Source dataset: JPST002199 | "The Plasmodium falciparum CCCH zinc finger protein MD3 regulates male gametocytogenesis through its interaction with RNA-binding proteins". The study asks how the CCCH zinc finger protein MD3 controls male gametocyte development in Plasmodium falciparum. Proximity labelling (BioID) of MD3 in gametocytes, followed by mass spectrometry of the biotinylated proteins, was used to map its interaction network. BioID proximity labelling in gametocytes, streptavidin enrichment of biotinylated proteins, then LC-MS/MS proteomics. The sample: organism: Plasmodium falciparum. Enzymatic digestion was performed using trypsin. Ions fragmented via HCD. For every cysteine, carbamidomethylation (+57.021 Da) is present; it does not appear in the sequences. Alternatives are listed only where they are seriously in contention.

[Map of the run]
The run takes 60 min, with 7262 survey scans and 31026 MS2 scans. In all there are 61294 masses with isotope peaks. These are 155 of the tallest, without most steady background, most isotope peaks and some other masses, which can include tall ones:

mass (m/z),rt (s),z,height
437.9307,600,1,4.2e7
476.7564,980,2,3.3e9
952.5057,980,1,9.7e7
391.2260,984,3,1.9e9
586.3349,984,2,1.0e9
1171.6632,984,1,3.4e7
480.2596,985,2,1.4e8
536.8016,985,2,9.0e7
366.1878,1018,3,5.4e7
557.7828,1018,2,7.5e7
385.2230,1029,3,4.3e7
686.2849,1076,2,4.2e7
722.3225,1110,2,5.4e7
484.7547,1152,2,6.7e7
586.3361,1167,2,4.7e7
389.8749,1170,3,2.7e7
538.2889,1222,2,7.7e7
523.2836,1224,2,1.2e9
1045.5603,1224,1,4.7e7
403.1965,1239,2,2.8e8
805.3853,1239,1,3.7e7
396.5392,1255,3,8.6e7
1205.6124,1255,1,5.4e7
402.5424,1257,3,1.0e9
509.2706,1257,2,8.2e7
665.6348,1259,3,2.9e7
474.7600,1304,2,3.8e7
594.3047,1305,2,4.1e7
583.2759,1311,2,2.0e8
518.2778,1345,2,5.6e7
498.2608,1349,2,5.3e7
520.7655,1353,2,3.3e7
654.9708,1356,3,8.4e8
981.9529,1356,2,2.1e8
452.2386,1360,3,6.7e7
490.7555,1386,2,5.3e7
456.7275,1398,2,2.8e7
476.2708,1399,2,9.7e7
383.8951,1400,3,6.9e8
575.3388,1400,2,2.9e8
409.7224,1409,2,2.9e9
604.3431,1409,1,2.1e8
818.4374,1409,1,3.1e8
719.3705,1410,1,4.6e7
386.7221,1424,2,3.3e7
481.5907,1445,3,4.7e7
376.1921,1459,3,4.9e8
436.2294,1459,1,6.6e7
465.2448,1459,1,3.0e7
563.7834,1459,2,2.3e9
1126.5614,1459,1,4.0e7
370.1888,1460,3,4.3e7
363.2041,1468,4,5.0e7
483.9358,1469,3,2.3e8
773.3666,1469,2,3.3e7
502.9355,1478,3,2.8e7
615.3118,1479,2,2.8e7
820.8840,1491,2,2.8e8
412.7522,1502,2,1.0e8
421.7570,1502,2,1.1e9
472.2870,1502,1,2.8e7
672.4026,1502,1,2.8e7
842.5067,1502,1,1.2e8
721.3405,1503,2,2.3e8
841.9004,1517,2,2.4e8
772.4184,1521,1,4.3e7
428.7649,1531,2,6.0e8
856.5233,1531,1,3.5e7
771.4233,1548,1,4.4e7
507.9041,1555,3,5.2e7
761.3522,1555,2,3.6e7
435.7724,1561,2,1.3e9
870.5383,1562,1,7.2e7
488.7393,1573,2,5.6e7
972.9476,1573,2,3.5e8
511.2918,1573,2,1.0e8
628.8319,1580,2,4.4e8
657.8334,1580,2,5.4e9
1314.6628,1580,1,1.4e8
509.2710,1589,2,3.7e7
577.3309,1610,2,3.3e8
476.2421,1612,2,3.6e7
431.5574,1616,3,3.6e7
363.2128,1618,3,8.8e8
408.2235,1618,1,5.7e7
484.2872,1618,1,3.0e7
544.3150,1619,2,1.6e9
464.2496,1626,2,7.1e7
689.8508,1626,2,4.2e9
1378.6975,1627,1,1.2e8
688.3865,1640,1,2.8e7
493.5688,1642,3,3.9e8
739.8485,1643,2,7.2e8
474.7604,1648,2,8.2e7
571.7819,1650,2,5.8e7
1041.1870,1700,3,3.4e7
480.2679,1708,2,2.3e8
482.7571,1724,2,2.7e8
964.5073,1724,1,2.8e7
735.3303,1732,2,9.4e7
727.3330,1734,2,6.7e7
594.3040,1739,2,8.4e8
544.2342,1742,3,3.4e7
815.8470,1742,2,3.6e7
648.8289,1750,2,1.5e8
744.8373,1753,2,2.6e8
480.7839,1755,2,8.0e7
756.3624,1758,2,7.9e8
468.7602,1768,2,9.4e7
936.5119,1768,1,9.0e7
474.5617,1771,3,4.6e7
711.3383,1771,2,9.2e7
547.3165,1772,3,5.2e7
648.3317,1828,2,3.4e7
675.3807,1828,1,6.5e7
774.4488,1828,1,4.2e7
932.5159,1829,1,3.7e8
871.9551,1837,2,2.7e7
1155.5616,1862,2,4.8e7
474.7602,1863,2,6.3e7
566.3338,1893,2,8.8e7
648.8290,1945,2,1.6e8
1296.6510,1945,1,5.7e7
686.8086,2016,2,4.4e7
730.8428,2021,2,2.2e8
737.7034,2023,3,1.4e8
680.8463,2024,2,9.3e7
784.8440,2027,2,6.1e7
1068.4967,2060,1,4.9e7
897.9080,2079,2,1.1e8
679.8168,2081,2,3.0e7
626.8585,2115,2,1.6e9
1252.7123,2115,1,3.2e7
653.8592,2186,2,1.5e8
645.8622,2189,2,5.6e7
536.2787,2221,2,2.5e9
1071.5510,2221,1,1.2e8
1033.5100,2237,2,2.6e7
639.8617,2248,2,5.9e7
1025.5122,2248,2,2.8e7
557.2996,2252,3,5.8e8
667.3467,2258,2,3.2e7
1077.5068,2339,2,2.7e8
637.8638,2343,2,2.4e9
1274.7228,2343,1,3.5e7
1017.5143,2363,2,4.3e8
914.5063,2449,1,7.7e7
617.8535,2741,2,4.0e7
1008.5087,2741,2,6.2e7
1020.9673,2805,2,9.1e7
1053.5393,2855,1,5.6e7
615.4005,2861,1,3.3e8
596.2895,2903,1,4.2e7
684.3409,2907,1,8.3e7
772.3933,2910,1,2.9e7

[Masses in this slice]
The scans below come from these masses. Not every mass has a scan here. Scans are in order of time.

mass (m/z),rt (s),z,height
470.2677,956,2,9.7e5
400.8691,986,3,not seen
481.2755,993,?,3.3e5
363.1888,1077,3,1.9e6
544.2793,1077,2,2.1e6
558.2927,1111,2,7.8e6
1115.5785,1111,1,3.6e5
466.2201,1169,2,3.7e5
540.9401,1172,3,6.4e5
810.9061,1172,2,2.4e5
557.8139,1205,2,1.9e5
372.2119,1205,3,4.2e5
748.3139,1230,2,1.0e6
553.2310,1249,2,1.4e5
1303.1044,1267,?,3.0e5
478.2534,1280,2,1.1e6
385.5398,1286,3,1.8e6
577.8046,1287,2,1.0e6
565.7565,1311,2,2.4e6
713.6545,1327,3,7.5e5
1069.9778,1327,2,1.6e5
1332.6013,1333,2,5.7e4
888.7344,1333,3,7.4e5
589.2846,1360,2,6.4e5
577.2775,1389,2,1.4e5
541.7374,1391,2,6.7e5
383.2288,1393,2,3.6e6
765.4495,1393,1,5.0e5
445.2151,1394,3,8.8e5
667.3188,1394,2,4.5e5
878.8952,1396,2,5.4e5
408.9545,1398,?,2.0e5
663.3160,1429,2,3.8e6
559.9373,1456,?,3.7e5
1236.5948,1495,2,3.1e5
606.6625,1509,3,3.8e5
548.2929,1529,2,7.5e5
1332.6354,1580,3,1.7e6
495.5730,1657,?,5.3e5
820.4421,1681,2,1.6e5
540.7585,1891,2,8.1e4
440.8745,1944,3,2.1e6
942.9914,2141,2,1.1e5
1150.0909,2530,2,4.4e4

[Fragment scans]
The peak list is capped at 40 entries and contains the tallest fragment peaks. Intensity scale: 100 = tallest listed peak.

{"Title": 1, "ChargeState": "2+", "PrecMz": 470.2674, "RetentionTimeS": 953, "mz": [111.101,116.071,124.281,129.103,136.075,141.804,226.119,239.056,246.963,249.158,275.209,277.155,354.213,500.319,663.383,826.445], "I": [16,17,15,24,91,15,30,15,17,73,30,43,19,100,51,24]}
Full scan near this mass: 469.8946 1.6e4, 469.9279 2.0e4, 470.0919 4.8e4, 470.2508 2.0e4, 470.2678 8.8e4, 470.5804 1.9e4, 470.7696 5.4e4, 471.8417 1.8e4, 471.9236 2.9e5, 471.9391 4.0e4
Interpretation: IYYPQKK
Posterior probability: 0.98
Ion assignments: {"129.103": "y1-H2O", "136.075": "imm(Y)", "226.119": "internal PQ", "249.158": "a2", "275.209": "y2", "277.155": "b2", "354.213": "internal PQK", "500.319": "y4", "663.383": "y5", "826.445": "y6"}

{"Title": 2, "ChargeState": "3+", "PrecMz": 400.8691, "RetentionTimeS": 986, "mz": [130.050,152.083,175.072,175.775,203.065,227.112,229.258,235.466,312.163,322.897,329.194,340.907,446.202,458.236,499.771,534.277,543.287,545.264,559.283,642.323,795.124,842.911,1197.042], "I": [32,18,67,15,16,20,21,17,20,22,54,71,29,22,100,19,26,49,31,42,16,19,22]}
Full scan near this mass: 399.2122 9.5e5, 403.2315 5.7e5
Interpretation: DSSRLPSEGPR
Posterior probability: 0.99
Ion assignments: {"175.072": "a2", "203.065": "b2", "312.163": "y3-NH3", "329.194": "y3", "446.202": "b4", "458.236": "y4", "499.771": "y9++", "534.277": "y10-H2O++", "543.287": "y10++", "545.264": "y5", "559.283": "b5", "642.323": "y6"}

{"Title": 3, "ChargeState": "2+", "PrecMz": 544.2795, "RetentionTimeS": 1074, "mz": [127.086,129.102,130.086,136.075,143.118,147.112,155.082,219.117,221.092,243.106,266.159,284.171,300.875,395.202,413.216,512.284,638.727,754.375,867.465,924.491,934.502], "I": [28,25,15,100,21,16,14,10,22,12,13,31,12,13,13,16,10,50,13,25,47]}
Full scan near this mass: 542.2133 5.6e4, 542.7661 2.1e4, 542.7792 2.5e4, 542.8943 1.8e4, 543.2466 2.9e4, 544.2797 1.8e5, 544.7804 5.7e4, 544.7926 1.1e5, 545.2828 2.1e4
Interpretation: YGINQVEHK
Posterior probability: 0.99
Ion assignments: {"129.102": "y1-H2O", "130.086": "y1-NH3", "136.075": "imm(Y)", "147.112": "y1", "221.092": "b2", "243.106": "internal NQ", "266.159": "y2-H2O", "284.171": "y2", "395.202": "y3-H2O", "413.216": "y3", "512.284": "y4", "754.375": "y6", "867.465": "y7", "924.491": "y8"}

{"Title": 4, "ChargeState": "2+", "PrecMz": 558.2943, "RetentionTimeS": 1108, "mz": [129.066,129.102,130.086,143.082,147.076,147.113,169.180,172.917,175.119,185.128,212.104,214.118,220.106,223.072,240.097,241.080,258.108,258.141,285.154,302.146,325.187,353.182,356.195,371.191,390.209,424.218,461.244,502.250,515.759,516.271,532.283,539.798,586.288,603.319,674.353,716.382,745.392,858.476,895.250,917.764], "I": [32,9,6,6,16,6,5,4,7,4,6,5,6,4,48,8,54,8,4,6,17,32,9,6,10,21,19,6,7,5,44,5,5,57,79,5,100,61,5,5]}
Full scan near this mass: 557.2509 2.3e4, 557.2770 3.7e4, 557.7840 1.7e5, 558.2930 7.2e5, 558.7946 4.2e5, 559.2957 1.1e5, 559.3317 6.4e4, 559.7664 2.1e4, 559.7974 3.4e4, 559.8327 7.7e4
Interpretation: EQIAAAAAASGR
Posterior probability: 0.99
Ion assignments: {"143.082": "internal AA", "175.119": "y1", "185.128": "internal IA", "214.118": "internal AAA", "240.097": "b2-H2O", "241.080": "b2-NH3", "258.108": "b2", "285.154": "internal AAAA", "302.146": "y3-NH3", "353.182": "b3-H2O", "371.191": "b3", "390.209": "y4", "424.218": "b4-H2O", "461.244": "y5", "532.283": "y6", "586.288": "y7-NH3", "603.319": "y7", "674.353": "y8", "745.392": "y9", "858.476": "y10"}

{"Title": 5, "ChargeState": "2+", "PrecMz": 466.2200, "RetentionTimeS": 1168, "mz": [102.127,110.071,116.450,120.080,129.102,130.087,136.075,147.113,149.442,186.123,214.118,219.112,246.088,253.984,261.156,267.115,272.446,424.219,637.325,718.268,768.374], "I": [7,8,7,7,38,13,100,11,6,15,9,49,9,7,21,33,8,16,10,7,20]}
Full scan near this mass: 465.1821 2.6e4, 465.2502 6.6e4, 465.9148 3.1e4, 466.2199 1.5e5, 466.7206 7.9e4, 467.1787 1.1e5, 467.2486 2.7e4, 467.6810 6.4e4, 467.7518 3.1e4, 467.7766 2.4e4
Interpretation: YMNVYNK
Posterior probability: 0.98
Ion assignments: {"129.102": "y1-H2O", "130.087": "y1-NH3", "136.075": "imm(Y)", "147.113": "y1", "186.123": "internal NV-CO", "214.118": "internal NV", "261.156": "y2", "267.115": "a2", "424.219": "y3", "637.325": "y5", "768.374": "y6"}

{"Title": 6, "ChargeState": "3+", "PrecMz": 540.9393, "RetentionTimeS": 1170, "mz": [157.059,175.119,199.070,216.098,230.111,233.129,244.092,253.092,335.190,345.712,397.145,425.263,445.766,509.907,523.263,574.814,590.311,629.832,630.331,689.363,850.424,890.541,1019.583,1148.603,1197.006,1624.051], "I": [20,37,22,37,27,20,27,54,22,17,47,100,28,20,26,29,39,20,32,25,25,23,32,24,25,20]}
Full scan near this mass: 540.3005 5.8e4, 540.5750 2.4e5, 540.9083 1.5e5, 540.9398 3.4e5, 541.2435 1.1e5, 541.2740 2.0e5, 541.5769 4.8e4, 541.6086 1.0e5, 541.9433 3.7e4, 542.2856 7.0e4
Interpretation: NETQEESLNKLSTK
Posterior probability: 0.90
Ion assignments: {"216.098": "a2", "244.092": "b2", "335.190": "y3", "345.712": "y6++", "445.766": "y8++", "574.814": "y10++", "629.832": "y11-H2O++", "630.331": "y11-NH3++", "689.363": "y12++", "890.541": "y8", "1019.583": "y9", "1148.603": "y10"}

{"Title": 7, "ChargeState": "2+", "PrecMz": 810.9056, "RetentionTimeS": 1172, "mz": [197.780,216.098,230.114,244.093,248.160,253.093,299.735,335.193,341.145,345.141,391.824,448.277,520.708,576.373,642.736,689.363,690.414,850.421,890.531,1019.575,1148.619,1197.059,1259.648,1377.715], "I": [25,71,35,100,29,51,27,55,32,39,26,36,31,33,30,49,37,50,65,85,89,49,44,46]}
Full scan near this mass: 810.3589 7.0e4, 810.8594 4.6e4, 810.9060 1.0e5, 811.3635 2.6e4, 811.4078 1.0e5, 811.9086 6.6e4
The same neutral mass as scan 6, in a different charge state and at about the same time. Recurring here: scan 6's b2, y3, y8, y9, y10 and y12++.
Interpretation: NETQEESLNKLSTK
Posterior probability: 0.99
Ion assignments: {"216.098": "a2", "230.114": "internal TQ", "244.093": "b2", "248.160": "y2", "335.193": "y3", "345.141": "b3", "448.277": "y4", "576.373": "y5", "689.363": "y12++", "690.414": "y6", "890.531": "y8", "1019.575": "y9", "1148.619": "y10", "1259.648": "y11-NH3", "1377.715": "y12"}

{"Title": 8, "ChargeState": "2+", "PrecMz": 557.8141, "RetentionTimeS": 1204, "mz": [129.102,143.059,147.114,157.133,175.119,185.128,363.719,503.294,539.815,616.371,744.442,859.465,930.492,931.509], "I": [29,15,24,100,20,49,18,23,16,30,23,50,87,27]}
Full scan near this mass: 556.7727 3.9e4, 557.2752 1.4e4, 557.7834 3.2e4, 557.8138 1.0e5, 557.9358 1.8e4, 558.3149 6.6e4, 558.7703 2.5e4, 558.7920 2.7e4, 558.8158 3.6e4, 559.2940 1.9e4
Interpretation: AIADQLEAKR
Posterior probability: 0.99
Ion assignments: {"157.133": "a2", "175.119": "y1", "185.128": "b2", "363.719": "y6-H2O++", "503.294": "y4", "616.371": "y5", "744.442": "y6", "859.465": "y7", "930.492": "y8"}

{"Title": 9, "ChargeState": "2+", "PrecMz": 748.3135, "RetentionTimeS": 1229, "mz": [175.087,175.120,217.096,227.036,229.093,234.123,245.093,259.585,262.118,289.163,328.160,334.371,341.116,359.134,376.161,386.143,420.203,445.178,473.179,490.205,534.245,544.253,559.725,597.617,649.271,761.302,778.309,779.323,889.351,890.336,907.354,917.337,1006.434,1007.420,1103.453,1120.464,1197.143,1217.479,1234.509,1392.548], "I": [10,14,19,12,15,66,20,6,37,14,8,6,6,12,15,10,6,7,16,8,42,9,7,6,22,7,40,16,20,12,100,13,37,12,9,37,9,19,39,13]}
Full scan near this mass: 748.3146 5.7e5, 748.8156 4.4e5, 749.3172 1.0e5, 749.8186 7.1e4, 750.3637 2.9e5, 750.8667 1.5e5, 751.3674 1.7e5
Interpretation: NFNNVEEDNMNR
Posterior probability: 0.99
Ion assignments: {"175.120": "y1", "229.093": "internal NN", "234.123": "a2", "245.093": "b2-NH3", "262.118": "b2", "289.163": "y2", "328.160": "internal NNV", "359.134": "b3-NH3", "376.161": "b3", "420.203": "y3", "445.178": "y7-H2O++", "473.179": "b4-NH3", "490.205": "b4", "534.245": "y4", "649.271": "y5", "778.309": "y6", "889.351": "y7-H2O", "890.336": "y7-NH3", "907.354": "y7", "1006.434": "y8", "1103.453": "y9-NH3", "1120.464": "y9", "1217.479": "y10-NH3", "1234.509": "y10"}

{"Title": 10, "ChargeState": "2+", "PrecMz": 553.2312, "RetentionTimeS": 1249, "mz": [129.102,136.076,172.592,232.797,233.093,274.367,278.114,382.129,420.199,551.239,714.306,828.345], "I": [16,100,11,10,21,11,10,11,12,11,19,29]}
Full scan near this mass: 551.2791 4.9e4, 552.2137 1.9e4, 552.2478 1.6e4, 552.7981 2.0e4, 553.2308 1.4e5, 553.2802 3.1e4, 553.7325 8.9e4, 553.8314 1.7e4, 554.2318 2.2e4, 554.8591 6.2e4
Interpretation: YNNYMMNR
Posterior probability: 0.99
Ion assignments: {"136.076": "imm(Y)", "278.114": "b2", "420.199": "y3", "551.239": "y4", "714.306": "y5", "828.345": "y6"}

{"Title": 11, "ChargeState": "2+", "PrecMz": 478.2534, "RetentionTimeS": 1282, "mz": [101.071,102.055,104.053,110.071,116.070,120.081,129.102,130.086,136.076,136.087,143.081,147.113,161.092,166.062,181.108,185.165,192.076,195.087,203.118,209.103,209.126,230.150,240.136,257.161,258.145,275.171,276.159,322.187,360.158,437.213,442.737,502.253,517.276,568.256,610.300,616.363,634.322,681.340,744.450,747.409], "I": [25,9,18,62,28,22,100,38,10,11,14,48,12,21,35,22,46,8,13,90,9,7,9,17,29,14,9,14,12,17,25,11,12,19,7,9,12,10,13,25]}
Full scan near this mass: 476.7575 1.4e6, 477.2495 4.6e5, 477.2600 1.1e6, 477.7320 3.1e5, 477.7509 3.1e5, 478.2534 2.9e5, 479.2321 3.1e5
Interpretation: AHLDMLQK
Posterior probability: 0.99
Ion assignments: {"101.071": "imm(Q)", "104.053": "imm(M)", "110.071": "imm(H)", "129.102": "y1-H2O", "130.086": "y1-NH3", "147.113": "y1", "181.108": "a2", "209.103": "b2", "257.161": "y2-H2O", "258.145": "y2-NH3", "275.171": "y2", "322.187": "b3", "360.158": "internal LDM", "437.213": "b4", "442.737": "y7++", "568.256": "b5", "634.322": "y5", "681.340": "b6", "747.409": "y6"}

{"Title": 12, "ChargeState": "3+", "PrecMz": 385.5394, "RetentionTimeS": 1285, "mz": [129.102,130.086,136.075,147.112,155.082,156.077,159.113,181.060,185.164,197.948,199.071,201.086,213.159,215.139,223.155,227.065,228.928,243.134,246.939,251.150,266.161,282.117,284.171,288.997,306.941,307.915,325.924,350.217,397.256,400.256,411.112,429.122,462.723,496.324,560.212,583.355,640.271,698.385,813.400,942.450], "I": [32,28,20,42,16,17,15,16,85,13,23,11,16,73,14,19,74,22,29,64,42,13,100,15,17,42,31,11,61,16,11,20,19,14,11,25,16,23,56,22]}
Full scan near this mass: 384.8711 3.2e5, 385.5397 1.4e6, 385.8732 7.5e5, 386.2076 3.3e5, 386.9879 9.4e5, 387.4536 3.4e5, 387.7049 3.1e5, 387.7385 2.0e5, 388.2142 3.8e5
Interpretation: VLEDDSVLHK
Posterior probability: 0.99
Ion assignments: {"129.102": "y1-H2O", "130.086": "y1-NH3", "147.112": "y1", "185.164": "a2", "213.159": "b2", "215.139": "internal LE-CO", "223.155": "internal LH-CO", "243.134": "internal LE", "251.150": "internal LH", "266.161": "y2-H2O", "284.171": "y2", "350.217": "internal VLH", "397.256": "y3", "462.723": "y8-H2O++", "496.324": "y4", "583.355": "y5", "698.385": "y6", "813.400": "y7", "942.450": "y8"}

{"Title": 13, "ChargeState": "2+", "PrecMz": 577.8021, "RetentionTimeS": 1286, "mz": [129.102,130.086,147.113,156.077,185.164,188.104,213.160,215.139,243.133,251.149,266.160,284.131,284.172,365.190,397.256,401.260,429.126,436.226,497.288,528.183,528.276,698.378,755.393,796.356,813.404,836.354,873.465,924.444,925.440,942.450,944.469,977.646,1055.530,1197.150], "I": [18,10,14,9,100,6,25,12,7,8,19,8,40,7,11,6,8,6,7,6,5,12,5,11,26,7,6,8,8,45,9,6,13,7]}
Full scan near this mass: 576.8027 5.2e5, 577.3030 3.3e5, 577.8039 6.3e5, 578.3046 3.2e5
The same neutral mass as scan 12, in a different charge state and at about the same time. Recurring here: scan 12's b2, y1, y2, y3, y6, y7 and y8.
Interpretation: VLEDDSVLHK
Posterior probability: 0.90
Ion assignments: {"129.102": "y1-H2O", "130.086": "y1-NH3", "147.113": "y1", "185.164": "a2", "213.160": "b2", "215.139": "internal LE-CO", "243.133": "internal LE", "251.149": "internal LH", "266.160": "y2-H2O", "284.172": "y2", "397.256": "y3", "528.276": "y9++", "698.378": "y6", "813.404": "y7", "924.444": "y8-H2O", "925.440": "y8-H2O isotope", "942.450": "y8", "1055.530": "y9"}

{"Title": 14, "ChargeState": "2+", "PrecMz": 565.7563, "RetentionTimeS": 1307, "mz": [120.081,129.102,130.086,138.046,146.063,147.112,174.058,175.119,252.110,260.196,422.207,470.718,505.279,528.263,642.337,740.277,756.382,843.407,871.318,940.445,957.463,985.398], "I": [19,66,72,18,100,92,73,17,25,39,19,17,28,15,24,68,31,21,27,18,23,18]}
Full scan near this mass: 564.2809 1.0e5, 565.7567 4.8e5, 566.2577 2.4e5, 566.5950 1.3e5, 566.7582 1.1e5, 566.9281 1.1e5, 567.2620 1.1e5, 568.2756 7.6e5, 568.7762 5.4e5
Interpretation: [Acetyl]-MNSNHNMLK
Posterior probability: 0.99
Ion assignments: {"129.102": "y1-H2O", "130.086": "y1-NH3", "146.063": "a1", "147.112": "y1", "174.058": "b1", "252.110": "internal NH", "260.196": "y2", "422.207": "y7++", "470.718": "y8-NH3++", "505.279": "y4", "642.337": "y5", "740.277": "b6", "756.382": "y6", "843.407": "y7", "871.318": "b7", "957.463": "y8"}

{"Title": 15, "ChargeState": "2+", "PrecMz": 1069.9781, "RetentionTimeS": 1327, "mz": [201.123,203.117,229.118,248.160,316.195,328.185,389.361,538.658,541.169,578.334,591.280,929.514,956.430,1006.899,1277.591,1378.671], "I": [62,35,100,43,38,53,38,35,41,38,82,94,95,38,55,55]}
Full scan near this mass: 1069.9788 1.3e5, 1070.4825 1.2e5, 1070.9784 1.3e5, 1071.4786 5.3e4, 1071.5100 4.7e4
Interpretation: EVVEGCSTGMCPLKNNDTK
Posterior probability: 0.90
Ion assignments: {"201.123": "a2", "229.118": "b2", "248.160": "y2", "328.185": "b3", "591.280": "y5", "929.514": "y8", "1277.591": "y11", "1378.671": "y12"}

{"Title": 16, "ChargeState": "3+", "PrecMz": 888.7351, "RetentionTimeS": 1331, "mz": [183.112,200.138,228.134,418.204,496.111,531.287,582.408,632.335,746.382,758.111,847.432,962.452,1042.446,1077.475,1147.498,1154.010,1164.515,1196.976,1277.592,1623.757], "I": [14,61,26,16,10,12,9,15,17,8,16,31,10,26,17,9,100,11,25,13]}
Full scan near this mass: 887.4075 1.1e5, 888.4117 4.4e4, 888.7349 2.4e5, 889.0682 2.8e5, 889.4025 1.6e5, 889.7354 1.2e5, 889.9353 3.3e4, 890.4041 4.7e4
Interpretation: NLNNNDNKNMNTISDDTNTINER
Posterior probability: 0.99
Ion assignments: {"200.138": "a2", "228.134": "b2", "418.204": "y3", "531.287": "y4", "632.335": "y5", "746.382": "y6", "847.432": "y7", "962.452": "y8", "1077.475": "y9", "1147.498": "y10-NH3", "1164.515": "y10", "1277.592": "y11", "1623.757": "y14"}

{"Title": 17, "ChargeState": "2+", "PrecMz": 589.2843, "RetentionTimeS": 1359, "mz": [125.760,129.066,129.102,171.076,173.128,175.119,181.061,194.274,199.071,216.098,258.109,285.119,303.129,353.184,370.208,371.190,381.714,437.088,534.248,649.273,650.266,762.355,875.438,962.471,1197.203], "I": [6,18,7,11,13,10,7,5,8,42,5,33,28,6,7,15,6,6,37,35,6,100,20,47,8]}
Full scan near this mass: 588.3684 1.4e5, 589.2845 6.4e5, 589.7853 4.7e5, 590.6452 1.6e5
Interpretation: TNSIIDNNMR
Posterior probability: 0.99
Ion assignments: {"175.119": "y1", "199.071": "b2-NH3", "216.098": "b2", "285.119": "b3-H2O", "303.129": "b3", "534.248": "y4", "649.273": "y5", "762.355": "y6", "875.438": "y7", "962.471": "y8"}

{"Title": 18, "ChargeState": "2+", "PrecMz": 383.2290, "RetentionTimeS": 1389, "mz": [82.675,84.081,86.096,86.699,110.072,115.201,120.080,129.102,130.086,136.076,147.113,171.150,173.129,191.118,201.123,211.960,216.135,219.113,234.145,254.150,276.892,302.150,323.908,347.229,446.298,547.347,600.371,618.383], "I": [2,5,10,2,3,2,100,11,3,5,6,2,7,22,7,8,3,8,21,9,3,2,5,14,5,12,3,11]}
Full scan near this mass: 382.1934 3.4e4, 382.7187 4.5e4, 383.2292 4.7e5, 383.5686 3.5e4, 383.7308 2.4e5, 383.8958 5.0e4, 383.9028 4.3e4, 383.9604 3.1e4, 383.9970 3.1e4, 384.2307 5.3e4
Interpretation: FATVISK
Posterior probability: 0.99
Ion assignments: {"84.081": "imm(K-NH3)", "86.096": "imm(L/I)", "120.080": "imm(F)", "129.102": "y1-H2O", "130.086": "y1-NH3", "147.113": "y1", "173.129": "internal TV-CO", "191.118": "a2", "201.123": "internal TV", "216.135": "y2-H2O", "219.113": "b2", "234.145": "y2", "302.150": "b3-H2O", "347.229": "y3", "446.298": "y4", "547.347": "y5", "600.371": "y6-H2O", "618.383": "y6"}

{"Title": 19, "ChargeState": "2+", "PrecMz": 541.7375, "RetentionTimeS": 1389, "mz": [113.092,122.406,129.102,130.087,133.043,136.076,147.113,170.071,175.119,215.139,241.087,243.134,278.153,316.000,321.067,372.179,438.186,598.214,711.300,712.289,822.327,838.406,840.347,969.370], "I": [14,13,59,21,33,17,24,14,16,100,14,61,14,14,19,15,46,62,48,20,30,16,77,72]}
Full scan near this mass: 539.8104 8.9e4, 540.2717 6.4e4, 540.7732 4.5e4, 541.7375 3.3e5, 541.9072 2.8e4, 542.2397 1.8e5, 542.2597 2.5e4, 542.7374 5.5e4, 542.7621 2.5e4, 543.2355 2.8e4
Interpretation: IEELCCMK
Posterior probability: 0.99
Ion assignments: {"129.102": "y1-H2O", "130.087": "y1-NH3", "133.043": "imm(C(cam))", "147.113": "y1", "215.139": "a2", "243.134": "b2", "278.153": "y2", "321.067": "internal CC", "372.179": "b3", "438.186": "y3", "598.214": "y4", "711.300": "y5", "822.327": "y6-H2O", "840.347": "y6", "969.370": "y7"}

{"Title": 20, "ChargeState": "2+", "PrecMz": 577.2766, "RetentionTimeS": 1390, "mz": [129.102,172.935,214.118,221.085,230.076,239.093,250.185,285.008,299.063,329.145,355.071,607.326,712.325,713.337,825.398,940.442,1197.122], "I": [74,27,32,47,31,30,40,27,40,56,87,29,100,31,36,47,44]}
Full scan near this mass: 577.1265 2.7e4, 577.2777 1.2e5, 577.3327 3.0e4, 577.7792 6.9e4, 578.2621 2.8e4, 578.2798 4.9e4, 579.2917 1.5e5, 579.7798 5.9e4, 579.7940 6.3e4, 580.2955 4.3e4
Interpretation: VNDISFESSR
Posterior probability: 0.90
Ion assignments: {"214.118": "b2", "329.145": "b3", "712.325": "y6", "940.442": "y8"}

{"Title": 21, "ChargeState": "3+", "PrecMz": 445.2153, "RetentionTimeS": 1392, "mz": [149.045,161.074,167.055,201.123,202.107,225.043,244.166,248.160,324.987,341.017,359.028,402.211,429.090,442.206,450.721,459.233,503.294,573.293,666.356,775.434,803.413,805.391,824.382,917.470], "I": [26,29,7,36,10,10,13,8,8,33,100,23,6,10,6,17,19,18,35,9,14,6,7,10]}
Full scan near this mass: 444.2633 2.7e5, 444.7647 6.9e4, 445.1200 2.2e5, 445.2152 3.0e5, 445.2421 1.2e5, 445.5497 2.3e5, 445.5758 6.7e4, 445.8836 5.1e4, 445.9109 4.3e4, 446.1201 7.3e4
Interpretation: GMDINHYNTIR
Posterior probability: 0.99
Ion assignments: {"161.074": "a2", "402.211": "y6++", "450.721": "y7-NH3++", "459.233": "y7++", "503.294": "y4", "573.293": "y9++", "666.356": "y5", "803.413": "y6"}

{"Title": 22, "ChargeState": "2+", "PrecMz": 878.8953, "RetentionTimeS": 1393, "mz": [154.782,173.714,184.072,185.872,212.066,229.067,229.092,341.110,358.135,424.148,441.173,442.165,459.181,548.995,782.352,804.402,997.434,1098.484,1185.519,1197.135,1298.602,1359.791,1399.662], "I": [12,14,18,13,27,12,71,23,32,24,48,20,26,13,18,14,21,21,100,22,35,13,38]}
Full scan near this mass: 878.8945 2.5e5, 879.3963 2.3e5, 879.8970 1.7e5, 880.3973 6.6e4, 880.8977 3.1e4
Interpretation: NNETISTNTSGCSMIK
Posterior probability: 0.90
Ion assignments: {"212.066": "b2-NH3", "229.092": "b2", "341.110": "b3-NH3", "358.135": "b3", "441.173": "b4-H2O", "459.181": "b4", "782.352": "y7", "997.434": "y9", "1098.484": "y10", "1185.519": "y11", "1298.602": "y12", "1399.662": "y13"}

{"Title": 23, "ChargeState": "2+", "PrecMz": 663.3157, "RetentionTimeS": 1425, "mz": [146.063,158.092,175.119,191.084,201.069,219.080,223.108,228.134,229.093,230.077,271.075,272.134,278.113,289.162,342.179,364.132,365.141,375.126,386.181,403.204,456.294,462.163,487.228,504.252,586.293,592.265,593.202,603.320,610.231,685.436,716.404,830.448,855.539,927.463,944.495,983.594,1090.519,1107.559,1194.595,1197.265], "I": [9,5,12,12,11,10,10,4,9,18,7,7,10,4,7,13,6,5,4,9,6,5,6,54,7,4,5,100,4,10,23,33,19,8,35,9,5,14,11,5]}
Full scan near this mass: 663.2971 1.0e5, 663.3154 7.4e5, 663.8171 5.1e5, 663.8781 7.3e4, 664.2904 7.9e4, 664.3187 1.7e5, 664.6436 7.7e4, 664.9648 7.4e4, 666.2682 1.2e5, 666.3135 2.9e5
Interpretation: MSYNNIVTNNR
Posterior probability: 0.99
Ion assignments: {"158.092": "y1-NH3", "175.119": "y1", "191.084": "a2", "201.069": "b2-H2O", "219.080": "b2", "228.134": "internal NI", "229.093": "internal NN", "272.134": "y2-NH3", "278.113": "internal YN", "289.162": "y2", "342.179": "internal NNI", "364.132": "b3-H2O", "386.181": "y3-NH3", "403.204": "y3", "487.228": "y4-NH3", "504.252": "y4", "586.293": "y5-NH3", "593.202": "b5-NH3", "603.320": "y5", "610.231": "b5", "716.404": "y6", "830.448": "y7", "927.463": "y8-NH3", "944.495": "y8", "1090.519": "y9-NH3", "1107.559": "y9", "1194.595": "y10"}

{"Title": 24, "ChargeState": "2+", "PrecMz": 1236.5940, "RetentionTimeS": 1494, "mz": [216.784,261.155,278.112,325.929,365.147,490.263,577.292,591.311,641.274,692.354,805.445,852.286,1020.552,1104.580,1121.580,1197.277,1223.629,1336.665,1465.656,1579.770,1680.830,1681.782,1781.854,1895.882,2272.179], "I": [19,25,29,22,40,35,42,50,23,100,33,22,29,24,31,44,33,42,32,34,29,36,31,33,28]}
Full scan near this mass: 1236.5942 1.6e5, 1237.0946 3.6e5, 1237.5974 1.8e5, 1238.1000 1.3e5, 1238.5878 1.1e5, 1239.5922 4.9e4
Interpretation: VSYNLNTTNENTTTNITTTQNK
Posterior probability: 0.99
Ion assignments: {"261.155": "y2", "278.112": "internal YN", "365.147": "internal SYN", "490.263": "y4", "577.292": "b5", "591.311": "y5", "692.354": "y6", "805.445": "y7", "1020.552": "y9", "1121.580": "y10", "1336.665": "y12", "1579.770": "y14", "1680.830": "y15", "1781.854": "y16", "1895.882": "y17"}

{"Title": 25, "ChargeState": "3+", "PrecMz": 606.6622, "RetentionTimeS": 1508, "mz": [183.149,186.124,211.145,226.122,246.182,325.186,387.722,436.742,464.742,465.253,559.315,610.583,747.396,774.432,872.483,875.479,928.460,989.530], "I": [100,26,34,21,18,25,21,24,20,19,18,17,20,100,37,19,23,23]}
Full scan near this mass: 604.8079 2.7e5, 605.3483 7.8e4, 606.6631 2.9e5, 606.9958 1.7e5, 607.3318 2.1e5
Interpretation: PLNVNYKNTPSSSGLVK
Posterior probability: 0.90
Ion assignments: {"183.149": "a2", "211.145": "b2", "246.182": "y2", "325.186": "b3", "387.722": "y8++", "559.315": "y11++", "747.396": "y14++", "774.432": "y8", "875.479": "y9", "989.530": "y10"}

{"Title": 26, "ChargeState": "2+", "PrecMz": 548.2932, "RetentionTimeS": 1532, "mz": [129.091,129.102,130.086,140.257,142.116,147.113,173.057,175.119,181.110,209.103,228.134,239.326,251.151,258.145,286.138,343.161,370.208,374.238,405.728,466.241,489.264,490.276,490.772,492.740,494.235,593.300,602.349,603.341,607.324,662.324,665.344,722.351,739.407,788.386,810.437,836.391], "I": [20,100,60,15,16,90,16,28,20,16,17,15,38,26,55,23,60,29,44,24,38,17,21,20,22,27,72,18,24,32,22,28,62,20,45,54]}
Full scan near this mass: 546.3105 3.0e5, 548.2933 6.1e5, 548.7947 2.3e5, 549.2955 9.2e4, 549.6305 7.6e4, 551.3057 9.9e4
Interpretation: HIQDDILNK
Posterior probability: 0.45
Alternatives: LHENIDNLK [0.15]; something else [0.40]
Ion assignments (first sequence): {"129.102": "y1-H2O", "130.086": "y1-NH3", "147.113": "y1", "251.151": "b2", "374.238": "y3", "466.241": "b8-H2O++", "494.235": "b4", "602.349": "y5", "722.351": "b6"}

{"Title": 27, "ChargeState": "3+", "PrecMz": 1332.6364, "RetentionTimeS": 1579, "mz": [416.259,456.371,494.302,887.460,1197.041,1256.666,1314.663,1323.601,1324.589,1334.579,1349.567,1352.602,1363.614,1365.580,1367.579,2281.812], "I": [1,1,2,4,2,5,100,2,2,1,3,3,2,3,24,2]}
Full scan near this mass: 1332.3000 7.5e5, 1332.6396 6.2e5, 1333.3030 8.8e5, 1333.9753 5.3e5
Interpretation: unassigned

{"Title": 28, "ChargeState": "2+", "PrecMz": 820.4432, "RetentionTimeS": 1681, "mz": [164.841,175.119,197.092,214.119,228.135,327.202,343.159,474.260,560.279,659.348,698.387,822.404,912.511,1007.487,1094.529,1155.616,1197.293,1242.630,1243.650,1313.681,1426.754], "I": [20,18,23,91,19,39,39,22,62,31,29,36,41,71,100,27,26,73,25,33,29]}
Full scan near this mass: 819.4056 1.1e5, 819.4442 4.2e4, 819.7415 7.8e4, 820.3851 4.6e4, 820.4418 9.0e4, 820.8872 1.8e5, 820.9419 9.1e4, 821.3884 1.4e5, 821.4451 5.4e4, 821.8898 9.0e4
Interpretation: VNLASNETIQNAPIR
Posterior probability: 0.99
Ion assignments: {"175.119": "y1", "197.092": "b2-NH3", "214.119": "b2", "228.135": "internal NL", "327.202": "b3", "698.387": "y6", "912.511": "y8", "1155.616": "y10", "1242.630": "y11", "1313.681": "y12", "1426.754": "y13"}

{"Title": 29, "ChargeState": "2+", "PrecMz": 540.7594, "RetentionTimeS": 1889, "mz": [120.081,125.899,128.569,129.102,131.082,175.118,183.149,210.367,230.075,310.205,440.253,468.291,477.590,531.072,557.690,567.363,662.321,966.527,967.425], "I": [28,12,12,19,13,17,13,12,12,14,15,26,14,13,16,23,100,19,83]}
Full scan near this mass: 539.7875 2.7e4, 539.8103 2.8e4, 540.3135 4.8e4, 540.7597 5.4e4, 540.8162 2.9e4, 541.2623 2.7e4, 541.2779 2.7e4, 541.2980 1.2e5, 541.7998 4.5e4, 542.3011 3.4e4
Interpretation: LFWSQDER
Posterior probability: 0.75
Alternatives: something else [0.25]
Ion assignments: {"120.081": "imm(F)", "175.118": "y1", "662.321": "b5", "967.425": "y7"}

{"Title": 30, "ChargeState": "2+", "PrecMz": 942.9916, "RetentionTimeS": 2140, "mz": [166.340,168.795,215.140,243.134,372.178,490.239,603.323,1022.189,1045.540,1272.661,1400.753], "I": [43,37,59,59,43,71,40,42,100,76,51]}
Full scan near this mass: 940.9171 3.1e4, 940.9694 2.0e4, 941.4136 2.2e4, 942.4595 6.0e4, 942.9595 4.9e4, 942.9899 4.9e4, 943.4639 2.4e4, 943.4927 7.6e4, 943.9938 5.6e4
Interpretation: LEELQNISQNILSNNR
Posterior probability: 0.90
Ion assignments: {"215.140": "a2", "243.134": "b2", "372.178": "b3", "490.239": "y4", "603.323": "y5", "1045.540": "y9", "1272.661": "y11"}

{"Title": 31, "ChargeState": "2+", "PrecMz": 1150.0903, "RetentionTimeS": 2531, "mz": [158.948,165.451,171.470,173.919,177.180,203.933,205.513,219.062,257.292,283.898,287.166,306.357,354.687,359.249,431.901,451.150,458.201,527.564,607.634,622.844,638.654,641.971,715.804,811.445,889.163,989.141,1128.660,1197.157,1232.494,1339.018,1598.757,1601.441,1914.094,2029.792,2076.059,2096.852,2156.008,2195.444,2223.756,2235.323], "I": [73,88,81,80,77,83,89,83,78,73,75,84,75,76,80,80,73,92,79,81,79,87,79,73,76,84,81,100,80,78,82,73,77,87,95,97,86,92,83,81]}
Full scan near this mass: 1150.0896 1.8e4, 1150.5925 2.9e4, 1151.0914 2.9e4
Interpretation: unassigned

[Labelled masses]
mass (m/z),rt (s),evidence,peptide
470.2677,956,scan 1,IYYPQKK
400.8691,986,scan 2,DSSRLPSEGPR
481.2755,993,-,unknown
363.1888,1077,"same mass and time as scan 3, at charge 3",YGINQVEHK
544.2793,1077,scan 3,YGINQVEHK
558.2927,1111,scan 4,EQIAAAAAASGR
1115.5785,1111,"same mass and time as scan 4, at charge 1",EQIAAAAAASGR
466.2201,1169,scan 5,YMNVYNK
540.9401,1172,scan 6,NETQEESLNKLSTK
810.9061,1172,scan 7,NETQEESLNKLSTK
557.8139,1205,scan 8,AIADQLEAKR
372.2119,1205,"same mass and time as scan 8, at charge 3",AIADQLEAKR
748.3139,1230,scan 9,NFNNVEEDNMNR
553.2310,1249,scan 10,YNNYMMNR
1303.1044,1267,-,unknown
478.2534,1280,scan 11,AHLDMLQK
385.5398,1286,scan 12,VLEDDSVLHK
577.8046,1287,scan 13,VLEDDSVLHK
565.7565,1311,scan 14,[Acetyl]-MNSNHNMLK
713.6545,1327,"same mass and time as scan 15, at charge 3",EVVEGCSTGMCPLKNNDTK
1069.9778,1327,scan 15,EVVEGCSTGMCPLKNNDTK
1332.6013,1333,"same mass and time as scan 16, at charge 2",NLNNNDNKNMNTISDDTNTINER
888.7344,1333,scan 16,NLNNNDNKNMNTISDDTNTINER
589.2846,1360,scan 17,TNSIIDNNMR
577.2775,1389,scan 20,VNDISFESSR
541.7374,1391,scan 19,IEELCCMK
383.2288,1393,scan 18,FATVISK
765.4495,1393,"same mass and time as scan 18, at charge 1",FATVISK
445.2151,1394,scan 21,GMDINHYNTIR
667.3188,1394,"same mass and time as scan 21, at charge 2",GMDINHYNTIR
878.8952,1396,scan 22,NNETISTNTSGCSMIK
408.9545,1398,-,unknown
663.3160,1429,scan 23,MSYNNIVTNNR
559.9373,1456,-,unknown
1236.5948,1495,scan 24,VSYNLNTTNENTTTNITTTQNK
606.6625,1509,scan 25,PLNVNYKNTPSSSGLVK
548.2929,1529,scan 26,HIQDDILNK (only a guess)
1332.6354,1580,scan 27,unknown
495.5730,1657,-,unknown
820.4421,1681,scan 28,VNLASNETIQNAPIR
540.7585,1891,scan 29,LFWSQDER (uncertain)
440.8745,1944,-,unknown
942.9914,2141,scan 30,LEELQNISQNILSNNR
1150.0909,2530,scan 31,unknown